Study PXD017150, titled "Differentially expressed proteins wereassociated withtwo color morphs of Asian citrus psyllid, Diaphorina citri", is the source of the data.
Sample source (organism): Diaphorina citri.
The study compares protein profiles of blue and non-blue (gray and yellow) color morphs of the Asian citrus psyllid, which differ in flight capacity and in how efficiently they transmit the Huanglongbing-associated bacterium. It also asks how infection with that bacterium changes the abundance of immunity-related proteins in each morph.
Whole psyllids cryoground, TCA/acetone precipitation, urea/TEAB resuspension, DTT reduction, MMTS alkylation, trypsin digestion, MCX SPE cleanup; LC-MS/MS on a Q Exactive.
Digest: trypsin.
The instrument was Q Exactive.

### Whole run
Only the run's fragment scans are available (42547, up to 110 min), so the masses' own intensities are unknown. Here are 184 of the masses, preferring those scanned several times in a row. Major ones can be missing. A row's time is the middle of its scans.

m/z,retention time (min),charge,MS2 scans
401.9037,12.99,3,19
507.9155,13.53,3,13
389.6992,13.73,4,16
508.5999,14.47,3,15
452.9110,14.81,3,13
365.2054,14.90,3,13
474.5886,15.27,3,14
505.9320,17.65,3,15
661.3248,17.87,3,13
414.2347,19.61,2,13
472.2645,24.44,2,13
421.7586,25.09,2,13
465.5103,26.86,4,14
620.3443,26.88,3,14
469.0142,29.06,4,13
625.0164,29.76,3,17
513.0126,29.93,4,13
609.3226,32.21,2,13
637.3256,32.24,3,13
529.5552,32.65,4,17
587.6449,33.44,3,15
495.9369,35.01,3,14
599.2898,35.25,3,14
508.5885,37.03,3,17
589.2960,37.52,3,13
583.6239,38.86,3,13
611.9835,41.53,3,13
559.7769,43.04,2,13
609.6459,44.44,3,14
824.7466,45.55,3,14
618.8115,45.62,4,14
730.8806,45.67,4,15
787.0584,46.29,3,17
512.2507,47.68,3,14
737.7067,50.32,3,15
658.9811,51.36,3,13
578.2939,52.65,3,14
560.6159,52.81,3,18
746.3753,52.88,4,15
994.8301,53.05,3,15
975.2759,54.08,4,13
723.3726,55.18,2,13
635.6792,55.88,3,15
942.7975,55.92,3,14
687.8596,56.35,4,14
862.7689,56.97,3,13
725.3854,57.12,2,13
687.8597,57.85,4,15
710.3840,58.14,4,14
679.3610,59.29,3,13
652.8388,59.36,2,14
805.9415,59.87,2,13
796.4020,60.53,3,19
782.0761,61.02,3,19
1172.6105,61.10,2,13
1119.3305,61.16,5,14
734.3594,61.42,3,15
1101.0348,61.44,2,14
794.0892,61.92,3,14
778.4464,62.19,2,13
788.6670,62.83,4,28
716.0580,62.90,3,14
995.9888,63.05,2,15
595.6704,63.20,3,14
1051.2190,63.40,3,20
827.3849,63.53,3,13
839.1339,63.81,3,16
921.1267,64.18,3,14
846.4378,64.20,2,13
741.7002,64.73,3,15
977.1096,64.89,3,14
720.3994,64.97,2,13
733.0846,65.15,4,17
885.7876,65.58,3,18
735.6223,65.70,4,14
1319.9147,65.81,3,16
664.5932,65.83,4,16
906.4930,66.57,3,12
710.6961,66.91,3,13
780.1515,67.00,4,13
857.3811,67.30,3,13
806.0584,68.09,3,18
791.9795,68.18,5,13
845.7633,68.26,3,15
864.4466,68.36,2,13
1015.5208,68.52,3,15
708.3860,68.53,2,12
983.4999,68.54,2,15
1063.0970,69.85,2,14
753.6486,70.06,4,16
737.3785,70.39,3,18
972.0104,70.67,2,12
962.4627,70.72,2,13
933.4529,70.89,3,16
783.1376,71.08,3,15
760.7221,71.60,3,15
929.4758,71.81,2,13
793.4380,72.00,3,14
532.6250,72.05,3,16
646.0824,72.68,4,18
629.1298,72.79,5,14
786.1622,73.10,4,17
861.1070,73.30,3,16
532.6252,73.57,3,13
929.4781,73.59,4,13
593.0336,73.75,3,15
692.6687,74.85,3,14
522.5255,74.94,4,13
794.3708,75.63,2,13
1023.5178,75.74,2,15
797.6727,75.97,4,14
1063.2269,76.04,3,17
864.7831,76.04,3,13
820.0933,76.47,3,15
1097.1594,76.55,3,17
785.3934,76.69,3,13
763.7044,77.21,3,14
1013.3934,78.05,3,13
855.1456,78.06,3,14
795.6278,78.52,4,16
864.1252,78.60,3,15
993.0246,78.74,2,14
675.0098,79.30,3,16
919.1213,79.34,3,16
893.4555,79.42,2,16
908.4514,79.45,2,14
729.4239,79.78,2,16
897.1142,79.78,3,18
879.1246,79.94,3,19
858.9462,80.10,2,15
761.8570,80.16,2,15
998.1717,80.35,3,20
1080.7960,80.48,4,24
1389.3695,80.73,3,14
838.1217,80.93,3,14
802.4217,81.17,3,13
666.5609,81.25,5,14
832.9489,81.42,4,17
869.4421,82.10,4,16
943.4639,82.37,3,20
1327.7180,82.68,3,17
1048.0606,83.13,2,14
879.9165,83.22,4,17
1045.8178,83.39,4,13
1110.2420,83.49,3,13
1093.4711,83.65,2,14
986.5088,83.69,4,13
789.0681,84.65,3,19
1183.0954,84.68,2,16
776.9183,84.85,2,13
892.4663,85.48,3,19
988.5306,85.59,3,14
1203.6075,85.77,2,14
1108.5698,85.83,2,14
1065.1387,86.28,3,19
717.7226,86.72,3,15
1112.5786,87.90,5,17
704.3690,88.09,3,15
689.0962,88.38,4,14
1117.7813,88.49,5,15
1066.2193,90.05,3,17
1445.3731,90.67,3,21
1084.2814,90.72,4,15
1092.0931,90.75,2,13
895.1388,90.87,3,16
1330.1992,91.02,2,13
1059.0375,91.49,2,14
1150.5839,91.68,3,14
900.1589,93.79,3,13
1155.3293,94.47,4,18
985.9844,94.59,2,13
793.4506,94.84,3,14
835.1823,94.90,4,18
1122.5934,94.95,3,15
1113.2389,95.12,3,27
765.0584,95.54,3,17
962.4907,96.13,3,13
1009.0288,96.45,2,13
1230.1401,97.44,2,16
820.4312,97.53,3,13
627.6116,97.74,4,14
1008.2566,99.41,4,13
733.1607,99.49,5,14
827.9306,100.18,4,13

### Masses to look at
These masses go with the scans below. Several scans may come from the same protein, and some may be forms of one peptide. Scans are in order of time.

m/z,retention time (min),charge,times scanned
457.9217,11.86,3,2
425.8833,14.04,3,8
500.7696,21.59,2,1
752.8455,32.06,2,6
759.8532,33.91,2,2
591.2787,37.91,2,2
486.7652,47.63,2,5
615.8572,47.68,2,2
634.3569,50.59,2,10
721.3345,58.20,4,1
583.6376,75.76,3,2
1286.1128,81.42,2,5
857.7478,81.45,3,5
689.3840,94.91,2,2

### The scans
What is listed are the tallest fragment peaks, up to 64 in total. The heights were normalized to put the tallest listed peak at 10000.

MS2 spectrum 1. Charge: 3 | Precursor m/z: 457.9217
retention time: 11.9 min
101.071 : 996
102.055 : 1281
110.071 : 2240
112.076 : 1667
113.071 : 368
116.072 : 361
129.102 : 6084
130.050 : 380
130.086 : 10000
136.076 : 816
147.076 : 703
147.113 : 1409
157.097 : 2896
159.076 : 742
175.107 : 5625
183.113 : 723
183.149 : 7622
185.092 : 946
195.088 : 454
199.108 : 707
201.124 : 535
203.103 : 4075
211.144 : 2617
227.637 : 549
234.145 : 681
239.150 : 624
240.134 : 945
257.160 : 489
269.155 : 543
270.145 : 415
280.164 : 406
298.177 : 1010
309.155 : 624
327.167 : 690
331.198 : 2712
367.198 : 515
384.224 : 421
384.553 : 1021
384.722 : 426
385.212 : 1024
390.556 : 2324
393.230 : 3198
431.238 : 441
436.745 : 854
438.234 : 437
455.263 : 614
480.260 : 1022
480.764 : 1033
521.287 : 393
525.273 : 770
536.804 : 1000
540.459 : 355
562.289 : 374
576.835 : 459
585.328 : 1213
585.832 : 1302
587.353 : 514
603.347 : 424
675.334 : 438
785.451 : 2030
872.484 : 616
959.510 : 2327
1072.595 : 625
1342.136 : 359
Fragment matches:
* 130.09 = y1-NH3
* 183.15 = internal PL-CO
* 129.10 = y1-H2O
* 175.11 = a2
* 203.10 = b2
* 393.23 = y7++
* 157.10 = y3-H2O++
* 331.20 = y3
* 211.14 = internal PL
* 959.51 = y9
* 390.56 = y11+++
* 785.45 = y7
* 147.11 = y1
* 585.83 = y11++ isotope
* 585.33 = y11++
* 480.76 = y9++ isotope
* 480.26 = y9++
* 298.18 = internal PLS
* 536.80 = y10++
* 101.07 = imm Q
* 185.09 = b2-H2O
* 436.75 = y8++
* 183.11 = internal LS-H2O
* 199.11 = internal TP
* 327.17 = internal PTQ
* 234.15 = y2
* 1072.60 = y10
* 309.16 = internal PTQ-H2O
* 872.48 = y8
* 455.26 = internal PTQK
* 201.12 = internal LS
* 587.35 = y5
* 257.16 = internal QK
* 384.22 = y7-H2O++
* 280.16 = internal PLS-H2O
* 521.29 = b10++
Proposed peptide: TTPLSSPTQKPSK, 99%
Protein: Uncharacterized protein LOC103522806 (LOC103522806, A0A1S3DQA1)

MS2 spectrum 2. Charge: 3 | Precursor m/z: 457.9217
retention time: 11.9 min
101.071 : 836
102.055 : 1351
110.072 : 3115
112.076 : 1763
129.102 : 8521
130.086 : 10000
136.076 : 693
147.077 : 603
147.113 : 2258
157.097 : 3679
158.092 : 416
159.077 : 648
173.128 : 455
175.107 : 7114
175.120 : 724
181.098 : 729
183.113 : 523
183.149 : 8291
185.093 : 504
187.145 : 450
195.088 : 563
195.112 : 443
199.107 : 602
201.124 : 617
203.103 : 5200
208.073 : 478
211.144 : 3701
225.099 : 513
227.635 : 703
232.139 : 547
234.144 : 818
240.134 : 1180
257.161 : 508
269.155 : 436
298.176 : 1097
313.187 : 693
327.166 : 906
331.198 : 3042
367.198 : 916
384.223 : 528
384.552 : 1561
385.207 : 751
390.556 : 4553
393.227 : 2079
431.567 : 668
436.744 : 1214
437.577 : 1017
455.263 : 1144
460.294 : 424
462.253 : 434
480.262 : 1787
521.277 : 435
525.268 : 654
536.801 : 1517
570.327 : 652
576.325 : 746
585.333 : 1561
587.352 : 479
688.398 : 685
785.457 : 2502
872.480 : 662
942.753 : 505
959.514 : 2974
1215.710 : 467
The same precursor as scan 1 and at about the same time. The peaks in common include that scan's y7++, y8, y8++, y9, y9++, y10++, y11++ and y11+++.
Fragment matches:
* 130.09 = y1-NH3
* 129.10 = y1-H2O
* 183.15 = internal PL-CO
* 175.11 = a2
* 203.10 = b2
* 390.56 = y11+++
* 211.14 = internal PL
* 157.10 = y3-H2O++
* 331.20 = y3
* 959.51 = y9
* 785.46 = y7
* 147.11 = y1
* 393.23 = y7++
* 480.26 = y9++
* 585.33 = y11++
* 536.80 = y10++
* 436.74 = y8++
* 455.26 = internal PTQK
* 298.18 = internal PLS
* 327.17 = internal PTQ
* 101.07 = imm Q
* 234.14 = y2
* 385.21 = internal PLSS
* 576.33 = y11-H2O++
* 181.10 = internal TP-H2O
* 313.19 = y3-H2O
* 688.40 = y6
* 872.48 = y8
* 570.33 = y5-NH3
* 201.12 = internal LS
* 199.11 = internal TP
* 384.22 = y7-H2O++
* 183.11 = internal LS-H2O
* 257.16 = internal QK
* 185.09 = b2-H2O
* 587.35 = y5
* 173.13 = internal LS-CO
* 521.28 = b10++
Proposed peptide: TTPLSSPTQKPSK, 99%
Protein: Uncharacterized protein LOC103522806 (LOC103522806, A0A1S3DQA1)

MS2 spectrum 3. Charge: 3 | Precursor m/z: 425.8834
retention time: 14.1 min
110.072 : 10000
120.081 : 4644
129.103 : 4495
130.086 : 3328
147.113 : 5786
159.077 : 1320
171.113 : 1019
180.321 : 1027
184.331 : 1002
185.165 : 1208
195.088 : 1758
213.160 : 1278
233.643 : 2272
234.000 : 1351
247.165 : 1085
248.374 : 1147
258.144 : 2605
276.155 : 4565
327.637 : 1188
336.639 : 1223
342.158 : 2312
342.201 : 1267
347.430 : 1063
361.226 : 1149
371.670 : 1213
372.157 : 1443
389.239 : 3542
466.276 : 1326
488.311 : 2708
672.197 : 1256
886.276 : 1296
Fragment matches: -
Proposed peptide: no confident match

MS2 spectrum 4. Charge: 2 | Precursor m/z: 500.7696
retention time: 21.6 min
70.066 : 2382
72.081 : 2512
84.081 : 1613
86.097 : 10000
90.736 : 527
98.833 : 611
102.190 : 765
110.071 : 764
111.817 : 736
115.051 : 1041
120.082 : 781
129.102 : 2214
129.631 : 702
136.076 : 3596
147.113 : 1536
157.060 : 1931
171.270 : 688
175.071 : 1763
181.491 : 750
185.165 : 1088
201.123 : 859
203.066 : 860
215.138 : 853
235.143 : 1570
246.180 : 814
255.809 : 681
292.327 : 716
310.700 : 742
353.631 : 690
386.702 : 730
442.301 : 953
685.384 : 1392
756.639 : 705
Fragment matches:
* 86.10 = imm L/I
* 72.08 = imm V
* 70.07 = imm P
* 129.10 = y1-H2O
* 175.07 = a2
* 84.08 = imm K-NH3
* 147.11 = y1
* 685.38 = y6
* 442.30 = y4
* 203.07 = b2
* 246.18 = y2
Proposed peptide: SDIENPVVK, 99%
Protein: Pyridoxal kinase (LOC103511564, A0A3Q0J2X6)

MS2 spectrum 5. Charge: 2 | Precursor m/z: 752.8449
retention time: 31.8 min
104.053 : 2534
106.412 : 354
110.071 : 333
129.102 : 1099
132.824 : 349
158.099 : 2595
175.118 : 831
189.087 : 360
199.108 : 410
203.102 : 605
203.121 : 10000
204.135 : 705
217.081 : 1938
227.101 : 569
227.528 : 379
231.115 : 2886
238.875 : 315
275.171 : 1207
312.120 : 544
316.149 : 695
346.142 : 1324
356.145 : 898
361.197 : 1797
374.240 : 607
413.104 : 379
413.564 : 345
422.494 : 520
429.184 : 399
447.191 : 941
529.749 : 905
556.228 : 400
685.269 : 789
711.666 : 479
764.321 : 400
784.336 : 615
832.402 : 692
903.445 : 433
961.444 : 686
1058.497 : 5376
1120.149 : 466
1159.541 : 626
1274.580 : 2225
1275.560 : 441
Fragment matches:
* 203.12 = a2
* 1058.50 = y10
* 231.12 = b2
* 104.05 = imm M
* 1274.58 = y12
* 217.08 = internal DT
* 346.14 = b3
* 275.17 = y3
* 129.10 = y1-H2O
* 447.19 = b4
* 529.75 = y10++
* 356.15 = internal PEE
* 685.27 = internal PEEAEE
* 204.14 = y2
* 316.15 = internal VDT
* 832.40 = y8
* 961.44 = y9
* 1159.54 = y11
* 374.24 = y4
* 227.10 = internal PE
* 199.11 = internal TP
* 429.18 = b4-H2O
* 189.09 = internal DT-CO
Proposed peptide: MVDTPEEAEEVAGK, 99%
Protein: Succinate--CoA ligase [ADP-forming] subunit beta, mitochondrial (LOC103507361, A0A1S3CXT8)

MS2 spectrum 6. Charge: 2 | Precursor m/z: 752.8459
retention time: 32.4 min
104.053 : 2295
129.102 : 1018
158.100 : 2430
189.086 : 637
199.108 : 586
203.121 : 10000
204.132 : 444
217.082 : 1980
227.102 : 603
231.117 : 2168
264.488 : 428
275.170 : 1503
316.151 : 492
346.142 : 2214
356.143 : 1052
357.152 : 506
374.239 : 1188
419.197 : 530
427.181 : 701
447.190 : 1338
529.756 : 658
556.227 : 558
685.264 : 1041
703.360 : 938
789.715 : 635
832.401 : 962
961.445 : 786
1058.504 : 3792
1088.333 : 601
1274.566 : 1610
Same precursor as scan 5. Shared peaks include scan 5's y2, y3, y4, y8, y9, y10, y10++ and y12.
Fragment matches:
* 203.12 = a2
* 1058.50 = y10
* 104.05 = imm M
* 346.14 = b3
* 231.12 = b2
* 217.08 = internal DT
* 1274.57 = y12
* 275.17 = y3
* 447.19 = b4
* 374.24 = y4
* 356.14 = internal PEE
* 685.26 = internal PEEAEE
* 129.10 = y1-H2O
* 832.40 = y8
* 703.36 = y7
* 961.45 = y9
* 427.18 = internal PEEA
* 529.76 = y10++
* 189.09 = internal DT-CO
* 227.10 = internal PE
* 199.11 = internal TP
* 556.23 = internal PEEAE
* 419.20 = a4
* 316.15 = internal VDT
* 204.13 = y2
Proposed peptide: MVDTPEEAEEVAGK, 99%
Protein: Succinate--CoA ligase [ADP-forming] subunit beta, mitochondrial (LOC103507361, A0A1S3CXT8)

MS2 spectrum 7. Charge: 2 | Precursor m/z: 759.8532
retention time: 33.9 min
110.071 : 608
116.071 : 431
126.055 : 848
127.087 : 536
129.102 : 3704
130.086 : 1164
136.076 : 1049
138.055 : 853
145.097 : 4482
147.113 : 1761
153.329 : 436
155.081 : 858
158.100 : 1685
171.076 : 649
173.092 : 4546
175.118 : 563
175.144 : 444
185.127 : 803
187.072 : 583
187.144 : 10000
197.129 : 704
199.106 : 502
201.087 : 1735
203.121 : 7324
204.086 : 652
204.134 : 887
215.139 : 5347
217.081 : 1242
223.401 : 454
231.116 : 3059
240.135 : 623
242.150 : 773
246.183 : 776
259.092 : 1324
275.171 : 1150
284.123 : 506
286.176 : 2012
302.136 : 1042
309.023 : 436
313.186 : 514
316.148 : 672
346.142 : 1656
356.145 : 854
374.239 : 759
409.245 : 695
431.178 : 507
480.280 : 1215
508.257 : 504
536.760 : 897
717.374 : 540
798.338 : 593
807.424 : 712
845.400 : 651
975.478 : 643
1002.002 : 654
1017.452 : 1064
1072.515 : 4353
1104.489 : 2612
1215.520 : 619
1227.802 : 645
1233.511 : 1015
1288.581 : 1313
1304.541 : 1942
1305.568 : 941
Fragment matches:
* 203.12 = a2
* 1072.52 = y10
* 129.10 = y1-H2O
* 231.12 = b2
* 147.11 = y1
* 346.14 = b3
* 1288.58 = y12
* 130.09 = y1-NH3
* 275.17 = y3
* 536.76 = y10++
* 204.13 = y2
* 356.15 = internal PEE
* 374.24 = y4
* 316.15 = internal VDT
* 717.37 = y7
Proposed peptide: MVDTPEEAE[+14.0157]EVAGK, 40% or MVDTPEEAEE[+14.0157]VAGK, 40%
Same sequence; the site is what is uncertain.
Protein: Succinate--CoA ligase [ADP-forming] subunit beta, mitochondrial (LOC103507361, A0A1S3CXT8), if the peptide is right

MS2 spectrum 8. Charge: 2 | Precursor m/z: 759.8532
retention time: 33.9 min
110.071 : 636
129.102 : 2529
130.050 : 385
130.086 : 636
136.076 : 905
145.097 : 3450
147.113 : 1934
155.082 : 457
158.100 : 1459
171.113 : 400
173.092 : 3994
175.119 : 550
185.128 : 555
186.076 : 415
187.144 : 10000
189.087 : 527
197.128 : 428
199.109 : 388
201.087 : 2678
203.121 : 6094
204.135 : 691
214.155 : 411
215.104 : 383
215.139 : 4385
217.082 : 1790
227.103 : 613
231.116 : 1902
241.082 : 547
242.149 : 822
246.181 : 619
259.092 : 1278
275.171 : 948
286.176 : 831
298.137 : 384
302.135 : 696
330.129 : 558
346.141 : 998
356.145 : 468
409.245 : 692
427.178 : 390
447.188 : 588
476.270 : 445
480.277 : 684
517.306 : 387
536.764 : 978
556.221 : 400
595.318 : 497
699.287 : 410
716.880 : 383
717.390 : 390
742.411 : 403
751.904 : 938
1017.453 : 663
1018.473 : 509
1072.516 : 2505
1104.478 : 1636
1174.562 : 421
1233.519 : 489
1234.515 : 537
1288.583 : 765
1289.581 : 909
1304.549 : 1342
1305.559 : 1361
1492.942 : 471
Compared with scan 6, this peptide measures about 14.01 Da heavier. Shared peaks include that scan's b2, b3, b4, y2 and y3. Moved by the same mass, divided by the ion's charge: that scan's y7 to 717.39, y10 to 1072.52, y10++ to 536.76, y12 to 1288.58.
Fragment matches:
* 203.12 = a2
* 129.10 = y1-H2O
* 1072.52 = y10
* 147.11 = y1
* 231.12 = b2
* 346.14 = b3
* 536.76 = y10++
* 275.17 = y3
* 1289.58 = y12 isotope
* 1288.58 = y12
* 204.14 = y2
* 130.09 = y1-NH3
* 447.19 = b4
* 330.13 = internal EEA
* 356.15 = internal PEE
* 699.29 = internal PEEAEE[+14.0157]
* 556.22 = internal PEEAE
* 717.39 = y7
* 517.31 = y5
Proposed peptide: MVDTPEEAEE[+14.0157]VAGK, 55% or MVDTPEEAE[+14.0157]EVAGK, 20% or MVDTPE[+14.0157]EAEEVAGK, 5% or MVDTPEE[+14.0157]AEEVAGK, 5%
Same sequence; the site is what is uncertain.
Protein: Succinate--CoA ligase [ADP-forming] subunit beta, mitochondrial (LOC103507361, A0A1S3CXT8)

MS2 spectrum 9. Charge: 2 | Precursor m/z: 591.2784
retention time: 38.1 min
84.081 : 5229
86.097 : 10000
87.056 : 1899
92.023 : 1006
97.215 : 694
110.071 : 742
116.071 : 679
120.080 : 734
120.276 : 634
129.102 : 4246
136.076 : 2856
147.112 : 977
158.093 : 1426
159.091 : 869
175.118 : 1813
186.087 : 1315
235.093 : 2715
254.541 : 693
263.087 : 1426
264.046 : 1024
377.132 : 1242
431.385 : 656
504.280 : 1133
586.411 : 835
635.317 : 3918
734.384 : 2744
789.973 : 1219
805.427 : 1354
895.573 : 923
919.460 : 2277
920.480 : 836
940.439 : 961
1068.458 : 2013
Fragment matches:
* 86.10 = imm L/I
* 635.32 = y5
* 734.38 = y6
* 235.09 = a2
* 919.46 = y8
* 1068.46 = y9
* 87.06 = imm N
* 175.12 = y1
* 158.09 = y1-NH3
* 263.09 = b2
* 805.43 = y7
* 186.09 = internal NA
* 377.13 = b3
* 504.28 = y4
* 264.05 = internal C[+45.9877]N
Proposed peptide: IC[+45.9877]NAVMVTER, 99%
Protein: Succinate--CoA ligase [ADP-forming] subunit beta, mitochondrial (LOC103507361, A0A1S3CXT8)

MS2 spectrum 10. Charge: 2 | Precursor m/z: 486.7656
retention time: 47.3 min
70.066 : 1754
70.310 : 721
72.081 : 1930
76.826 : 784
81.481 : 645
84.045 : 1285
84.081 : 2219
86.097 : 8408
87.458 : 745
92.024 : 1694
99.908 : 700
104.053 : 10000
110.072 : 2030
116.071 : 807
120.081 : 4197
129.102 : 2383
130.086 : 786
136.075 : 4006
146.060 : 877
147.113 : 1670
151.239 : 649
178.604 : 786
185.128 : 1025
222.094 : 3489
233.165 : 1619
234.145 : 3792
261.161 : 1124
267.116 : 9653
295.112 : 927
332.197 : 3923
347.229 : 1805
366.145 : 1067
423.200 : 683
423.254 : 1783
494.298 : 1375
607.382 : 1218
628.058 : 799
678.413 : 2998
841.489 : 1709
Fragment matches:
* 104.05 = imm M
* 267.12 = a2
* 86.10 = imm L/I
* 120.08 = imm F
* 136.08 = imm Y
* 332.20 = internal ALF
* 234.15 = y2
* 678.41 = y6
* 129.10 = y1-H2O
* 84.08 = imm K-NH3
* 347.23 = y3
* 841.49 = y7
* 147.11 = y1
* 233.17 = internal LF-CO
* 494.30 = y4
* 607.38 = y5
* 261.16 = internal LF
* 366.15 = b3
* 185.13 = internal AL
* 295.11 = b2
* 130.09 = y1-NH3
Proposed peptide: MYALFISK, 99%
Protein: Succinate--CoA ligase [ADP-forming] subunit beta, mitochondrial (LOC103507361, A0A1S3CXT8)

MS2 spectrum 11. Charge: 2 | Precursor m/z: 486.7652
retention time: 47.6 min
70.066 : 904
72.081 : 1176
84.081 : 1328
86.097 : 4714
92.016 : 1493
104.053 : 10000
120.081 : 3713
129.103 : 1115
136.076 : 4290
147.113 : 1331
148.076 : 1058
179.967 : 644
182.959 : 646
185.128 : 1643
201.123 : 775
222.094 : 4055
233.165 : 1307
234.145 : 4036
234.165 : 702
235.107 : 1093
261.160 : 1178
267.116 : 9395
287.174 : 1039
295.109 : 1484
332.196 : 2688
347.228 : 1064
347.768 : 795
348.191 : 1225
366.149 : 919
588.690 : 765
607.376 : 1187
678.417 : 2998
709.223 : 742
Same precursor as scan 10 and at about the same time. Recurring here: that scan's b2, b3, y1, y2, y3, y5 and y6.
Fragment matches:
* 104.05 = imm M
* 267.12 = a2
* 86.10 = imm L/I
* 136.08 = imm Y
* 234.15 = y2
* 120.08 = imm F
* 678.42 = y6
* 332.20 = internal ALF
* 185.13 = internal AL
* 295.11 = b2
* 147.11 = y1
* 84.08 = imm K-NH3
* 233.17 = internal LF-CO
* 348.19 = internal YAL
* 607.38 = y5
* 261.16 = internal LF
* 129.10 = y1-H2O
* 235.11 = internal YA
* 347.23 = y3
* 366.15 = b3
* 201.12 = internal IS
Proposed peptide: MYALFISK, 99%
Protein: Succinate--CoA ligase [ADP-forming] subunit beta, mitochondrial (LOC103507361, A0A1S3CXT8)

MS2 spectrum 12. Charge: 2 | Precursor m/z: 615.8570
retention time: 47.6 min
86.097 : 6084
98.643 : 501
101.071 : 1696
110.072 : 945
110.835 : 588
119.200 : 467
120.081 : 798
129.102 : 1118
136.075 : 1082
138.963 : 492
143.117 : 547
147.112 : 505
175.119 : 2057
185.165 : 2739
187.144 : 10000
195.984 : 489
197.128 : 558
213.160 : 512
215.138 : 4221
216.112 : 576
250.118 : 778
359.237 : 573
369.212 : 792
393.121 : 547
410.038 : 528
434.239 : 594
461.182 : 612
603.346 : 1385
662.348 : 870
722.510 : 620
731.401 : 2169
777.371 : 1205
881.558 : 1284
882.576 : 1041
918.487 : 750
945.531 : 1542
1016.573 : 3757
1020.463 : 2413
Fragment matches:
* 187.14 = a2
* 86.10 = imm L/I
* 215.14 = b2
* 1016.57 = y9
* 185.17 = internal VL-CO
* 731.40 = y6
* 175.12 = y1
* 101.07 = imm Q
* 945.53 = y8
* 603.35 = y5
* 369.21 = b4-H2O
* 197.13 = b2-H2O
* 213.16 = internal VL
Proposed peptide: TIATIQSVLER, 99%
Protein: Pyridoxal kinase (LOC103511564, A0A3Q0J2X6)

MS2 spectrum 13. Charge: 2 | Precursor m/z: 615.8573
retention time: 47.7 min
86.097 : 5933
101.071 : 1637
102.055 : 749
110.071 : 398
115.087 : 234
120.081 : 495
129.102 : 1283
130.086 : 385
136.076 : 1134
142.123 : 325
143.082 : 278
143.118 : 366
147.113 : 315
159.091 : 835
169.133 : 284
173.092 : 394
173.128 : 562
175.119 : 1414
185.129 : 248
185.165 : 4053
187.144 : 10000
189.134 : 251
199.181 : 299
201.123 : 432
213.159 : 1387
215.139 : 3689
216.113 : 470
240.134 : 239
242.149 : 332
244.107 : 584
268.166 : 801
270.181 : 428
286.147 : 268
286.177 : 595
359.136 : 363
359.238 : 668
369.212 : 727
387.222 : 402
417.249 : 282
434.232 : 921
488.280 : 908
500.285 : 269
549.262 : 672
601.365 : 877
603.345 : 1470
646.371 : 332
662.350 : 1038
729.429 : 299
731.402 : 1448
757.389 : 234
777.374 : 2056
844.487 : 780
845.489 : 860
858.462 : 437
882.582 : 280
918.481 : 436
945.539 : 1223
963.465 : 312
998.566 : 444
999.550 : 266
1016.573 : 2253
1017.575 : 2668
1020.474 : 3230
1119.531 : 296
The same precursor as scan 12 and at about the same time. Recurring here: that scan's b2, y1, y5, y6, y8 and y9.
Fragment matches:
* 187.14 = a2
* 86.10 = imm L/I
* 215.14 = b2
* 1017.58 = y9 isotope
* 1016.57 = y9
* 101.07 = imm Q
* 603.35 = y5
* 731.40 = y6
* 175.12 = y1
* 945.54 = y8
* 268.17 = b3-H2O
* 844.49 = y7
* 102.06 = imm E
* 369.21 = b4-H2O
* 286.18 = b3
* 998.57 = y9-H2O
* 387.22 = b4
* 173.09 = internal AT
* 242.15 = internal IQ
* 417.25 = y3
* 286.15 = y2-H2O
* 999.55 = y9-NH3
* 185.13 = internal IA
Proposed peptide: TIATIQSVLER, 99%
Protein: Pyridoxal kinase (LOC103511564, A0A3Q0J2X6)
Likely co-fragmented peptide: LVGWDLDTTGR/2 at m/z 616.82, with b2 213.16, b3 270.18, y5 549.26, y6 662.35, y7 777.37, y9 1020.47

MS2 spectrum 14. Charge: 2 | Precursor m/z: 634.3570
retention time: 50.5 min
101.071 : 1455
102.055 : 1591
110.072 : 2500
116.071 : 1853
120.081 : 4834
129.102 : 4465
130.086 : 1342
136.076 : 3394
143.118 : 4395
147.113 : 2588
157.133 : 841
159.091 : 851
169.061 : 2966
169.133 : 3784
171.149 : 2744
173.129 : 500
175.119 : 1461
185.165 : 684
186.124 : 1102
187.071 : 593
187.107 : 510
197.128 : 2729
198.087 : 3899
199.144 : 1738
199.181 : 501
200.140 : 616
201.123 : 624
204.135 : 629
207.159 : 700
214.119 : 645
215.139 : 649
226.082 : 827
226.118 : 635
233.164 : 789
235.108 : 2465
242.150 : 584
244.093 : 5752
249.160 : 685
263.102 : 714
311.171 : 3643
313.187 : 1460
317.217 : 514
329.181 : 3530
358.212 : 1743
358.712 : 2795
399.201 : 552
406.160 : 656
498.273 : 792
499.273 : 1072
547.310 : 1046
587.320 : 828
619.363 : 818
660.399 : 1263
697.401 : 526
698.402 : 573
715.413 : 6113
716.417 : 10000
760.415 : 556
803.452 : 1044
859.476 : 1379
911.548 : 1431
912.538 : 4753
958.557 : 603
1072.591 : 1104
Fragment matches:
* 715.41 = y7
* 244.09 = b3
* 120.08 = imm F
* 129.10 = y1-H2O
* 169.06 = b2-H2O
* 147.11 = y1
* 358.21 = y7++
* 102.06 = a1
* 130.09 = y1-NH3
* 226.08 = b3-H2O
* 498.27 = internal PPFGV
* 201.12 = y2-NH3
* 200.14 = y2-H2O
* 187.07 = b2
* 399.20 = internal PPFG
* 317.22 = y3
Proposed peptide: EGGIPVPPFGVAK, 99%
Protein: Succinate--CoA ligase [ADP-forming] subunit beta, mitochondrial (LOC103507361, A0A1S3CXT8)

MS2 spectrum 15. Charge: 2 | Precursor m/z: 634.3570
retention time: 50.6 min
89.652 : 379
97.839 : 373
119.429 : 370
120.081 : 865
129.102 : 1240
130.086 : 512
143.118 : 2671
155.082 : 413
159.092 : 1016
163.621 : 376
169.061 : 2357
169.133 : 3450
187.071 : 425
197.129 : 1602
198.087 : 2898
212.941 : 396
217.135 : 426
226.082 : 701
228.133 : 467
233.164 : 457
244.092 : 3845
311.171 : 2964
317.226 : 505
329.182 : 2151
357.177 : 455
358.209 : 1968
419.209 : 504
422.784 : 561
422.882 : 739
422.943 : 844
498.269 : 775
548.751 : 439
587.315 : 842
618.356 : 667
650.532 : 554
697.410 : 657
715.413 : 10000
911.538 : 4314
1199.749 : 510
The same precursor as scan 14 and at about the same time. Recurring here: that scan's b2, b3, y7 and y7++.
Fragment matches:
* 715.41 = y7
* 911.54 = y9
* 244.09 = b3
* 169.13 = internal PV-CO
* 169.06 = b2-H2O
* 329.18 = a4
* 358.21 = y7++
* 197.13 = internal PV
* 129.10 = y1-H2O
* 120.08 = imm F
* 498.27 = internal PPFGV
* 226.08 = b3-H2O
* 618.36 = y6
* 130.09 = y1-NH3
* 228.13 = internal GGI
* 357.18 = b4
* 187.07 = b2
Proposed peptide: EGGIPVPPFGVAK, 90%
Protein: Succinate--CoA ligase [ADP-forming] subunit beta, mitochondrial (LOC103507361, A0A1S3CXT8)

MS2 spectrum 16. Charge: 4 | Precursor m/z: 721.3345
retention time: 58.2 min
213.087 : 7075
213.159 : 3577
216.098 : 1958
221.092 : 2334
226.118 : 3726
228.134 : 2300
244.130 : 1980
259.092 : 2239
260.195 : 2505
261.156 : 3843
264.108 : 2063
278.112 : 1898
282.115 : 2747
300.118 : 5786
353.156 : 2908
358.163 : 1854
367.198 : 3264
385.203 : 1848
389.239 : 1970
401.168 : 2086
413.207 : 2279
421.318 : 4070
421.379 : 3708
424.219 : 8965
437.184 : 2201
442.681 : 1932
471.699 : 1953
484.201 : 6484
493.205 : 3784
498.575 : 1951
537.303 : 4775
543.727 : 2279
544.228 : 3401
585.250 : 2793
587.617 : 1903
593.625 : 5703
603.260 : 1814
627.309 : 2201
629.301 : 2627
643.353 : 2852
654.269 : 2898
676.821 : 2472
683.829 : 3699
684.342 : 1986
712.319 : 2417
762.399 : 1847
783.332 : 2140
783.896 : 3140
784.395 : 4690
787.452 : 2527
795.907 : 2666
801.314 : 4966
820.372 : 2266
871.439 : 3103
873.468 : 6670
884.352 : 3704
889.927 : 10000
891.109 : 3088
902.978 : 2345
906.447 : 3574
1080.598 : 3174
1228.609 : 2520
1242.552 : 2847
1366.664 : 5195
Fragment matches:
* 889.93 = y15++
* 424.22 = y3
* 213.09 = internal PD
* 484.20 = b5
* 300.12 = internal PDS
* 593.63 = y15+++
* 1366.66 = y11
* 801.31 = b8
* 537.30 = y4
* 784.40 = y13++ isotope
* 261.16 = y2
* 493.21 = b10-H2O++
* 884.35 = b9-H2O
* 683.83 = y11++
* 783.90 = y13++
* 353.16 = b4
* 654.27 = b7-H2O
* 585.25 = b6
* 282.12 = b3
* 787.45 = y6
* 543.73 = b11-H2O++
* 820.37 = b23+++
* 627.31 = y16+++
* 401.17 = b8++
* 264.11 = b3-H2O
* 244.13 = y2-NH3
* 442.68 = b9-H2O++
* 278.11 = internal YN
Proposed peptide: GSHAMTSETTTPDSISETFDHIIYNK, 99%
Protein: Aminopeptidase N-like (LOC113472026, A0A3Q0JFV7)

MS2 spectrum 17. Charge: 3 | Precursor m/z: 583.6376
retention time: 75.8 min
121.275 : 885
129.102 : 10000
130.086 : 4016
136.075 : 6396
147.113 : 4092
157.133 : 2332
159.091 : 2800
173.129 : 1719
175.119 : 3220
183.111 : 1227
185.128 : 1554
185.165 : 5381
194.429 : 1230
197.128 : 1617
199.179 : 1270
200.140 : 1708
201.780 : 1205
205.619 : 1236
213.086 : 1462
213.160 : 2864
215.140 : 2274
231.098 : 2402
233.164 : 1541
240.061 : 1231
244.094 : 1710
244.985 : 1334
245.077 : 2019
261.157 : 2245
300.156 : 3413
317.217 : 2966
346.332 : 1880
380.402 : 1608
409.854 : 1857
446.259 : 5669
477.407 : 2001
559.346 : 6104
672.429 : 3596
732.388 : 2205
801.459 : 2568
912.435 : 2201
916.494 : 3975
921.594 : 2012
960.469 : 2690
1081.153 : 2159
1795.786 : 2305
Fragment matches:
* 129.10 = y1-H2O
* 559.35 = y5
* 446.26 = y4
* 185.17 = a2
* 147.11 = y1
* 130.09 = y1-NH3
* 916.49 = y8
* 672.43 = y6
* 300.16 = internal IEG
* 317.22 = y3
* 213.16 = b2
* 801.46 = y7
Proposed peptide: VITEQDFDELIEGLK, 99%
Protein: Pyridoxal kinase (LOC103511564, A0A3Q0J2X6)

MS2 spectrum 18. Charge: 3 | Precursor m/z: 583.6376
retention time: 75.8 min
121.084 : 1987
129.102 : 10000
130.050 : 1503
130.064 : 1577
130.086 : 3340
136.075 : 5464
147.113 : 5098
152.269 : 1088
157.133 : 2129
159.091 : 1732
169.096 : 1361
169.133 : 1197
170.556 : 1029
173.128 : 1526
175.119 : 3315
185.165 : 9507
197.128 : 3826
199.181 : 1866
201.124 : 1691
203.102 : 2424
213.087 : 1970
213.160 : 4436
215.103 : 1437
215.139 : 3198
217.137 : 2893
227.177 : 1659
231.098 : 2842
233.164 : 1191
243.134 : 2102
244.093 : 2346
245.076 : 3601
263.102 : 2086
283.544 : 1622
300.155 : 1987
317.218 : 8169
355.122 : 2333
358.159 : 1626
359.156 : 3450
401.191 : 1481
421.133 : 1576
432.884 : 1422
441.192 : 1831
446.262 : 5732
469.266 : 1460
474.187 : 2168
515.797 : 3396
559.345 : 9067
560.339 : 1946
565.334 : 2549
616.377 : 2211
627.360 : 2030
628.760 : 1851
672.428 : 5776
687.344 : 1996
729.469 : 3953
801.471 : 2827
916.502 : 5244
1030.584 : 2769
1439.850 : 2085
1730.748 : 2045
The same precursor as scan 17 and at about the same time. Shared peaks include that scan's b2, y1, y3, y4, y5, y6, y7 and y8.
Fragment matches:
* 129.10 = y1-H2O
* 185.17 = a2
* 559.35 = y5
* 317.22 = y3
* 672.43 = y6
* 446.26 = y4
* 916.50 = y8
* 147.11 = y1
* 213.16 = b2
* 359.16 = internal TEQ
* 130.09 = y1-NH3
* 801.47 = y7
* 300.16 = internal IEG
* 358.16 = internal DEL
Proposed peptide: VITEQDFDELIEGLK, 99%
Protein: Pyridoxal kinase (LOC103511564, A0A3Q0J2X6)

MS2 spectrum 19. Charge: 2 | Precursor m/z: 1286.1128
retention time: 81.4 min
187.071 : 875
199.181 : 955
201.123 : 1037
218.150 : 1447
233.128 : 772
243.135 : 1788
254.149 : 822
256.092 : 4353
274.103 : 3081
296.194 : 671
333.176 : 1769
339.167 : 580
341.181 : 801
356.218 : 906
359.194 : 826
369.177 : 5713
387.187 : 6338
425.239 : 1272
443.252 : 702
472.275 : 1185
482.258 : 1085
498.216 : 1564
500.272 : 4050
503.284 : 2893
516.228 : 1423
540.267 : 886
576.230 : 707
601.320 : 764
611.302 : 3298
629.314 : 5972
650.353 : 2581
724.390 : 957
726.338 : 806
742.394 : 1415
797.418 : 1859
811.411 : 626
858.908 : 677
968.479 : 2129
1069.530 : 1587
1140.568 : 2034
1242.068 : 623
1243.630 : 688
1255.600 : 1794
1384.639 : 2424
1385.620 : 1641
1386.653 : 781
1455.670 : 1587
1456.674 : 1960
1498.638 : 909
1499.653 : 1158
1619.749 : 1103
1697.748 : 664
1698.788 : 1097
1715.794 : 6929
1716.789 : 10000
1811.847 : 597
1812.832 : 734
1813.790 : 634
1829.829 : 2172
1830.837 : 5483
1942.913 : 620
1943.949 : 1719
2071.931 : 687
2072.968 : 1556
Fragment matches:
* 1716.79 = y16 isotope
* 1715.79 = y16
* 387.19 = b4
* 629.31 = b6
* 369.18 = b4-H2O
* 256.09 = b3-H2O
* 500.27 = b5
* 611.30 = b6-H2O
* 274.10 = b3
* 503.28 = y5
* 650.35 = y6
* 1384.64 = y13
* 1829.83 = y17
* 968.48 = y9
* 1140.57 = y11
* 1456.67 = y14 isotope
* 797.42 = y7
* 1255.60 = y12
* 243.14 = internal IE
* 333.18 = y3
* 1069.53 = y10
* 1455.67 = y14
* 218.15 = y2
* 742.39 = b7
* 472.28 = a5
* 482.26 = b5-H2O
* 201.12 = y2-NH3
* 724.39 = b7-H2O
* 356.22 = internal LIE
* 187.07 = b2
* 359.19 = a4
* 601.32 = a6
* 576.23 = internal PYAED
* 443.25 = internal SLIE
* 1942.91 = y18
Proposed peptide: DASLIEINPYAEDATGNFFGLDAK, 99%
Protein: Succinate--CoA ligase [ADP-forming] subunit beta, mitochondrial (LOC103507361, A0A1S3CXT8)

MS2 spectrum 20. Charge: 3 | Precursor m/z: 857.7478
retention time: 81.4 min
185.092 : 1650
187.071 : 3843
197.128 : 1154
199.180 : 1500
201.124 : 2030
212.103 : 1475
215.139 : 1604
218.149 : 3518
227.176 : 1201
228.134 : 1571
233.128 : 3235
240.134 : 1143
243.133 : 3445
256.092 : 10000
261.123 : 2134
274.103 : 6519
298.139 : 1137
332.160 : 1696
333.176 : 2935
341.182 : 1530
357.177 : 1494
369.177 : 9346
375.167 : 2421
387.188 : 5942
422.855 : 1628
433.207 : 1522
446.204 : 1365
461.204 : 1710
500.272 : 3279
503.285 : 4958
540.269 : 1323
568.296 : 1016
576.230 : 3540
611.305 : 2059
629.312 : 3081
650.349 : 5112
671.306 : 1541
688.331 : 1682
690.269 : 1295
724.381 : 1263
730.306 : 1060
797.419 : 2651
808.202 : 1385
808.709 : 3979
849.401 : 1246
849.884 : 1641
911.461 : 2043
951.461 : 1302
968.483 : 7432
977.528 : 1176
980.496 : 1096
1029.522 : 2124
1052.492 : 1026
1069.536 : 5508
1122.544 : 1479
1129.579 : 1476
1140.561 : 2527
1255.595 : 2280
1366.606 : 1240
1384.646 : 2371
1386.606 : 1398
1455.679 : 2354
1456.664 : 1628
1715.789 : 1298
The same neutral mass as scan 19, at another charge and at about the same time. The peaks in common include that scan's y7, y9, y10, y11, y12, y13, y14 and y16.
Fragment matches:
* 256.09 = b3-H2O
* 369.18 = b4-H2O
* 968.48 = y9
* 274.10 = b3
* 387.19 = b4
* 1069.54 = y10
* 650.35 = y6
* 503.29 = y5
* 187.07 = b2
* 576.23 = internal PYAED
* 218.15 = y2
* 243.13 = internal IE
* 500.27 = b5
* 233.13 = internal PY-CO
* 629.31 = b6
* 333.18 = y3
* 797.42 = y7
* 1140.56 = y11
* 375.17 = internal NPY
* 1384.65 = y13
* 1455.68 = y14
* 1255.60 = y12
* 261.12 = internal PY
* 611.31 = b6-H2O
* 911.46 = y8
* 201.12 = y2-NH3
* 461.20 = internal PYAE
* 332.16 = internal PYA
* 849.88 = y16-NH3++
* 215.14 = internal IE-CO
* 228.13 = internal IN
* 433.21 = internal FGLD
* 199.18 = internal LI-CO
* 357.18 = internal EIN
* 212.10 = internal NP
* 446.20 = internal NPYA
* 951.46 = y9-NH3
* 1715.79 = y16
* 724.38 = b7-H2O
* 849.40 = y16-H2O++
* 227.18 = internal LI
Proposed peptide: DASLIEINPYAEDATGNFFGLDAK, 99%
Protein: Succinate--CoA ligase [ADP-forming] subunit beta, mitochondrial (LOC103507361, A0A1S3CXT8)

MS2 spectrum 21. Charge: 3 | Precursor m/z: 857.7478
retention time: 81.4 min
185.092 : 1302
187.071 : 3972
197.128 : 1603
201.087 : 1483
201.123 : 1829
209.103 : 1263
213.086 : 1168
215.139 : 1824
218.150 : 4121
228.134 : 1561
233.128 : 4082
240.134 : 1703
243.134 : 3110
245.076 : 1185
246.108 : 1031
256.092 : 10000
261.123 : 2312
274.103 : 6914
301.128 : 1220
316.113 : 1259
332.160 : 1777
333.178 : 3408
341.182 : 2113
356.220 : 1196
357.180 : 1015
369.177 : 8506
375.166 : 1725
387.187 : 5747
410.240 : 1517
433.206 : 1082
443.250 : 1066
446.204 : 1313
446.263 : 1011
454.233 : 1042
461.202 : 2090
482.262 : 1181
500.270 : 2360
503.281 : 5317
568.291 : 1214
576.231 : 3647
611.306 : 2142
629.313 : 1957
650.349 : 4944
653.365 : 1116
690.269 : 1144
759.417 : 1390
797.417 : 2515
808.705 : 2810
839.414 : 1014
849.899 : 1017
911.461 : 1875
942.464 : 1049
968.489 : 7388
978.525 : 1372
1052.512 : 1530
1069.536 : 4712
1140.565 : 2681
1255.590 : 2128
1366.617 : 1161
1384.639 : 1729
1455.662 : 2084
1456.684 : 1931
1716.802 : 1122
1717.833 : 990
Same precursor as scan 20 and at about the same time. The peaks in common include that scan's y7, y8, y9, y10, y11, y12, y13 and y14.
Fragment matches:
* 256.09 = b3-H2O
* 369.18 = b4-H2O
* 968.49 = y9
* 274.10 = b3
* 387.19 = b4
* 503.28 = y5
* 650.35 = y6
* 1069.54 = y10
* 218.15 = y2
* 233.13 = internal PY-CO
* 187.07 = b2
* 576.23 = internal PYAED
* 333.18 = y3
* 243.13 = internal IE
* 1140.57 = y11
* 797.42 = y7
* 500.27 = b5
* 261.12 = internal PY
* 611.31 = b6-H2O
* 1255.59 = y12
* 461.20 = internal PYAE
* 1455.66 = y14
* 629.31 = b6
* 911.46 = y8
* 201.12 = y2-NH3
* 215.14 = internal IE-CO
* 332.16 = internal PYA
* 1384.64 = y13
* 375.17 = internal NPY
* 228.13 = internal IN
* 1052.51 = y10-NH3
* 201.09 = internal AE
* 446.20 = internal NPYA
* 316.11 = internal AED
* 356.22 = internal LIE
* 245.08 = internal ED
* 482.26 = b5-H2O
* 1366.62 = y13-H2O
* 433.21 = internal FGLD
* 443.25 = internal SLIE
* 246.11 = a3
* 839.41 = b8-NH3
* 446.26 = y4
Proposed peptide: DASLIEINPYAEDATGNFFGLDAK, 99%
Protein: Succinate--CoA ligase [ADP-forming] subunit beta, mitochondrial (LOC103507361, A0A1S3CXT8)

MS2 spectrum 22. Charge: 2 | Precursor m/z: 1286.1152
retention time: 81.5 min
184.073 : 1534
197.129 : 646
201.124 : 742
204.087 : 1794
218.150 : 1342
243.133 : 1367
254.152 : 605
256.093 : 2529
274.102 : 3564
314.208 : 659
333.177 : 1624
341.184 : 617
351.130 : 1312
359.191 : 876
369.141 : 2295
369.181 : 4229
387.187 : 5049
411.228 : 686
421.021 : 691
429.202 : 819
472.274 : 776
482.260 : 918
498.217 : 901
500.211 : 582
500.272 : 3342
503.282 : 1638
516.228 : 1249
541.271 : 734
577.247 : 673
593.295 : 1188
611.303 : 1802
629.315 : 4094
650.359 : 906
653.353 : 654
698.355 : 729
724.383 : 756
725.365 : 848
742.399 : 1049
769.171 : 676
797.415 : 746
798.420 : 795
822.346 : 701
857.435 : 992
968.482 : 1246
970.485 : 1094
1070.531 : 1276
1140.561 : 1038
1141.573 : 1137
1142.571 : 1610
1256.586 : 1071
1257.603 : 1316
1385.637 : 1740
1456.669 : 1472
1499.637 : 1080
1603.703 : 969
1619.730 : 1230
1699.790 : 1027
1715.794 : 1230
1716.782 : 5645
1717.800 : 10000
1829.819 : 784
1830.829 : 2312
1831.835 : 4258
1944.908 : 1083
The same precursor as scan 19 and at about the same time. Recurring here: scan 19's y2, y3, y5, y7, y9, y11, y16 and y17.
Fragment matches:
* 387.19 = b4
* 369.18 = b4-H2O
* 629.32 = b6
* 274.10 = b3
* 500.27 = b5
* 256.09 = b3-H2O
* 611.30 = b6-H2O
* 503.28 = y5
* 333.18 = y3
* 1142.57 = y11 2nd isotope
* 218.15 = y2
* 968.48 = y9
* 1715.79 = y16
* 1141.57 = y11 isotope
* 742.40 = b7
* 1140.56 = y11
* 482.26 = b5-H2O
* 359.19 = a4
* 1829.82 = y17
* 472.27 = a5
* 724.38 = b7-H2O
* 797.42 = y7
* 201.12 = y2-NH3
* 314.21 = internal SLI
Proposed peptide: DASLIEINPYAEDATGNFFGLDAK, 99%
Protein: Succinate--CoA ligase [ADP-forming] subunit beta, mitochondrial (LOC103507361, A0A1S3CXT8)

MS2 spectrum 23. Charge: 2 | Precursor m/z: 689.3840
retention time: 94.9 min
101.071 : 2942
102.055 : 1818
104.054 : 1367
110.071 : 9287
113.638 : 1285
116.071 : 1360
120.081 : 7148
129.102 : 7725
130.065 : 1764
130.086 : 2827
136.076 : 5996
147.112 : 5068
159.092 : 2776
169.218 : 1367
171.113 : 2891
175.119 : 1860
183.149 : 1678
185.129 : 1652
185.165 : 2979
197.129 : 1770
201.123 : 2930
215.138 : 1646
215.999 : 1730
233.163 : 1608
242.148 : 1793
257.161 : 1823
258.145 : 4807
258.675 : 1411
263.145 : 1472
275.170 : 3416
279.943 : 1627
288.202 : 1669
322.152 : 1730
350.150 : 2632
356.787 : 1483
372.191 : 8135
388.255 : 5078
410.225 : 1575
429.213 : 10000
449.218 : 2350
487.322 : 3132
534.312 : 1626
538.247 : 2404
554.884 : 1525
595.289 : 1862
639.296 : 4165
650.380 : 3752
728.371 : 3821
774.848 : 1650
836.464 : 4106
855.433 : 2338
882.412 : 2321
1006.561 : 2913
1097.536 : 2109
Fragment matches: -
Proposed peptide: no peptide assigned

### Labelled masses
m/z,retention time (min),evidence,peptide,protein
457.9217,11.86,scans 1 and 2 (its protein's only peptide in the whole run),TTPLSSPTQKPSK,Uncharacterized protein LOC103522806 (A0A1S3DQA1) (rests on one peptide)
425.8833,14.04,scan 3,not assigned,-
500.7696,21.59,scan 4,SDIENPVVK,Pyridoxal kinase (A0A3Q0J2X6)
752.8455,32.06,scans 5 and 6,MVDTPEEAEEVAGK,"Succinate--CoA ligase [ADP-forming] subunit beta, mitochondrial (A0A1S3CXT8)"
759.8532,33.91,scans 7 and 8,MVDTPEEAEE[+14.0157]VAGK (site uncertain),"Succinate--CoA ligase [ADP-forming] subunit beta, mitochondrial (A0A1S3CXT8)"
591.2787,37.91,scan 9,IC[+45.9877]NAVMVTER,"Succinate--CoA ligase [ADP-forming] subunit beta, mitochondrial (A0A1S3CXT8)"
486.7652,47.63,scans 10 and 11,MYALFISK,"Succinate--CoA ligase [ADP-forming] subunit beta, mitochondrial (A0A1S3CXT8)"
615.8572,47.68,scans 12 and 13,TIATIQSVLER,Pyridoxal kinase (A0A3Q0J2X6)
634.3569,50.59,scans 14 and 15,EGGIPVPPFGVAK,"Succinate--CoA ligase [ADP-forming] subunit beta, mitochondrial (A0A1S3CXT8)"
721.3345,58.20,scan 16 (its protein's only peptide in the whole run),GSHAMTSETTTPDSISETFDHIIYNK,Aminopeptidase N-like (A0A3Q0JFV7) (rests on one peptide)
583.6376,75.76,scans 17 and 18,VITEQDFDELIEGLK,Pyridoxal kinase (A0A3Q0J2X6)
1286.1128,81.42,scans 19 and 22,DASLIEINPYAEDATGNFFGLDAK,"Succinate--CoA ligase [ADP-forming] subunit beta, mitochondrial (A0A1S3CXT8)"
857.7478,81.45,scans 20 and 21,DASLIEINPYAEDATGNFFGLDAK,"Succinate--CoA ligase [ADP-forming] subunit beta, mitochondrial (A0A1S3CXT8)"
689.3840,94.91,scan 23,not assigned,-

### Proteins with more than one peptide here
- Scans 4, 12, 13, 17 and 18: 3 peptides of Pyridoxal kinase (LOC103511564, A0A3Q0J2X6). These scans cover residues 53-63, 112-126 and 340-348 of its 356 residues.
- Scans 5, 6, 8, 9, 10, 11, 14, 15, 19, 20, 21 and 22: 5 peptides of Succinate--CoA ligase [ADP-forming] subunit beta, mitochondrial (LOC103507361, A0A1S3CXT8). These scans cover residues 48-60, 103-116, 133-142 and 224-255 of its 444 residues. Scan 7 may belong here too.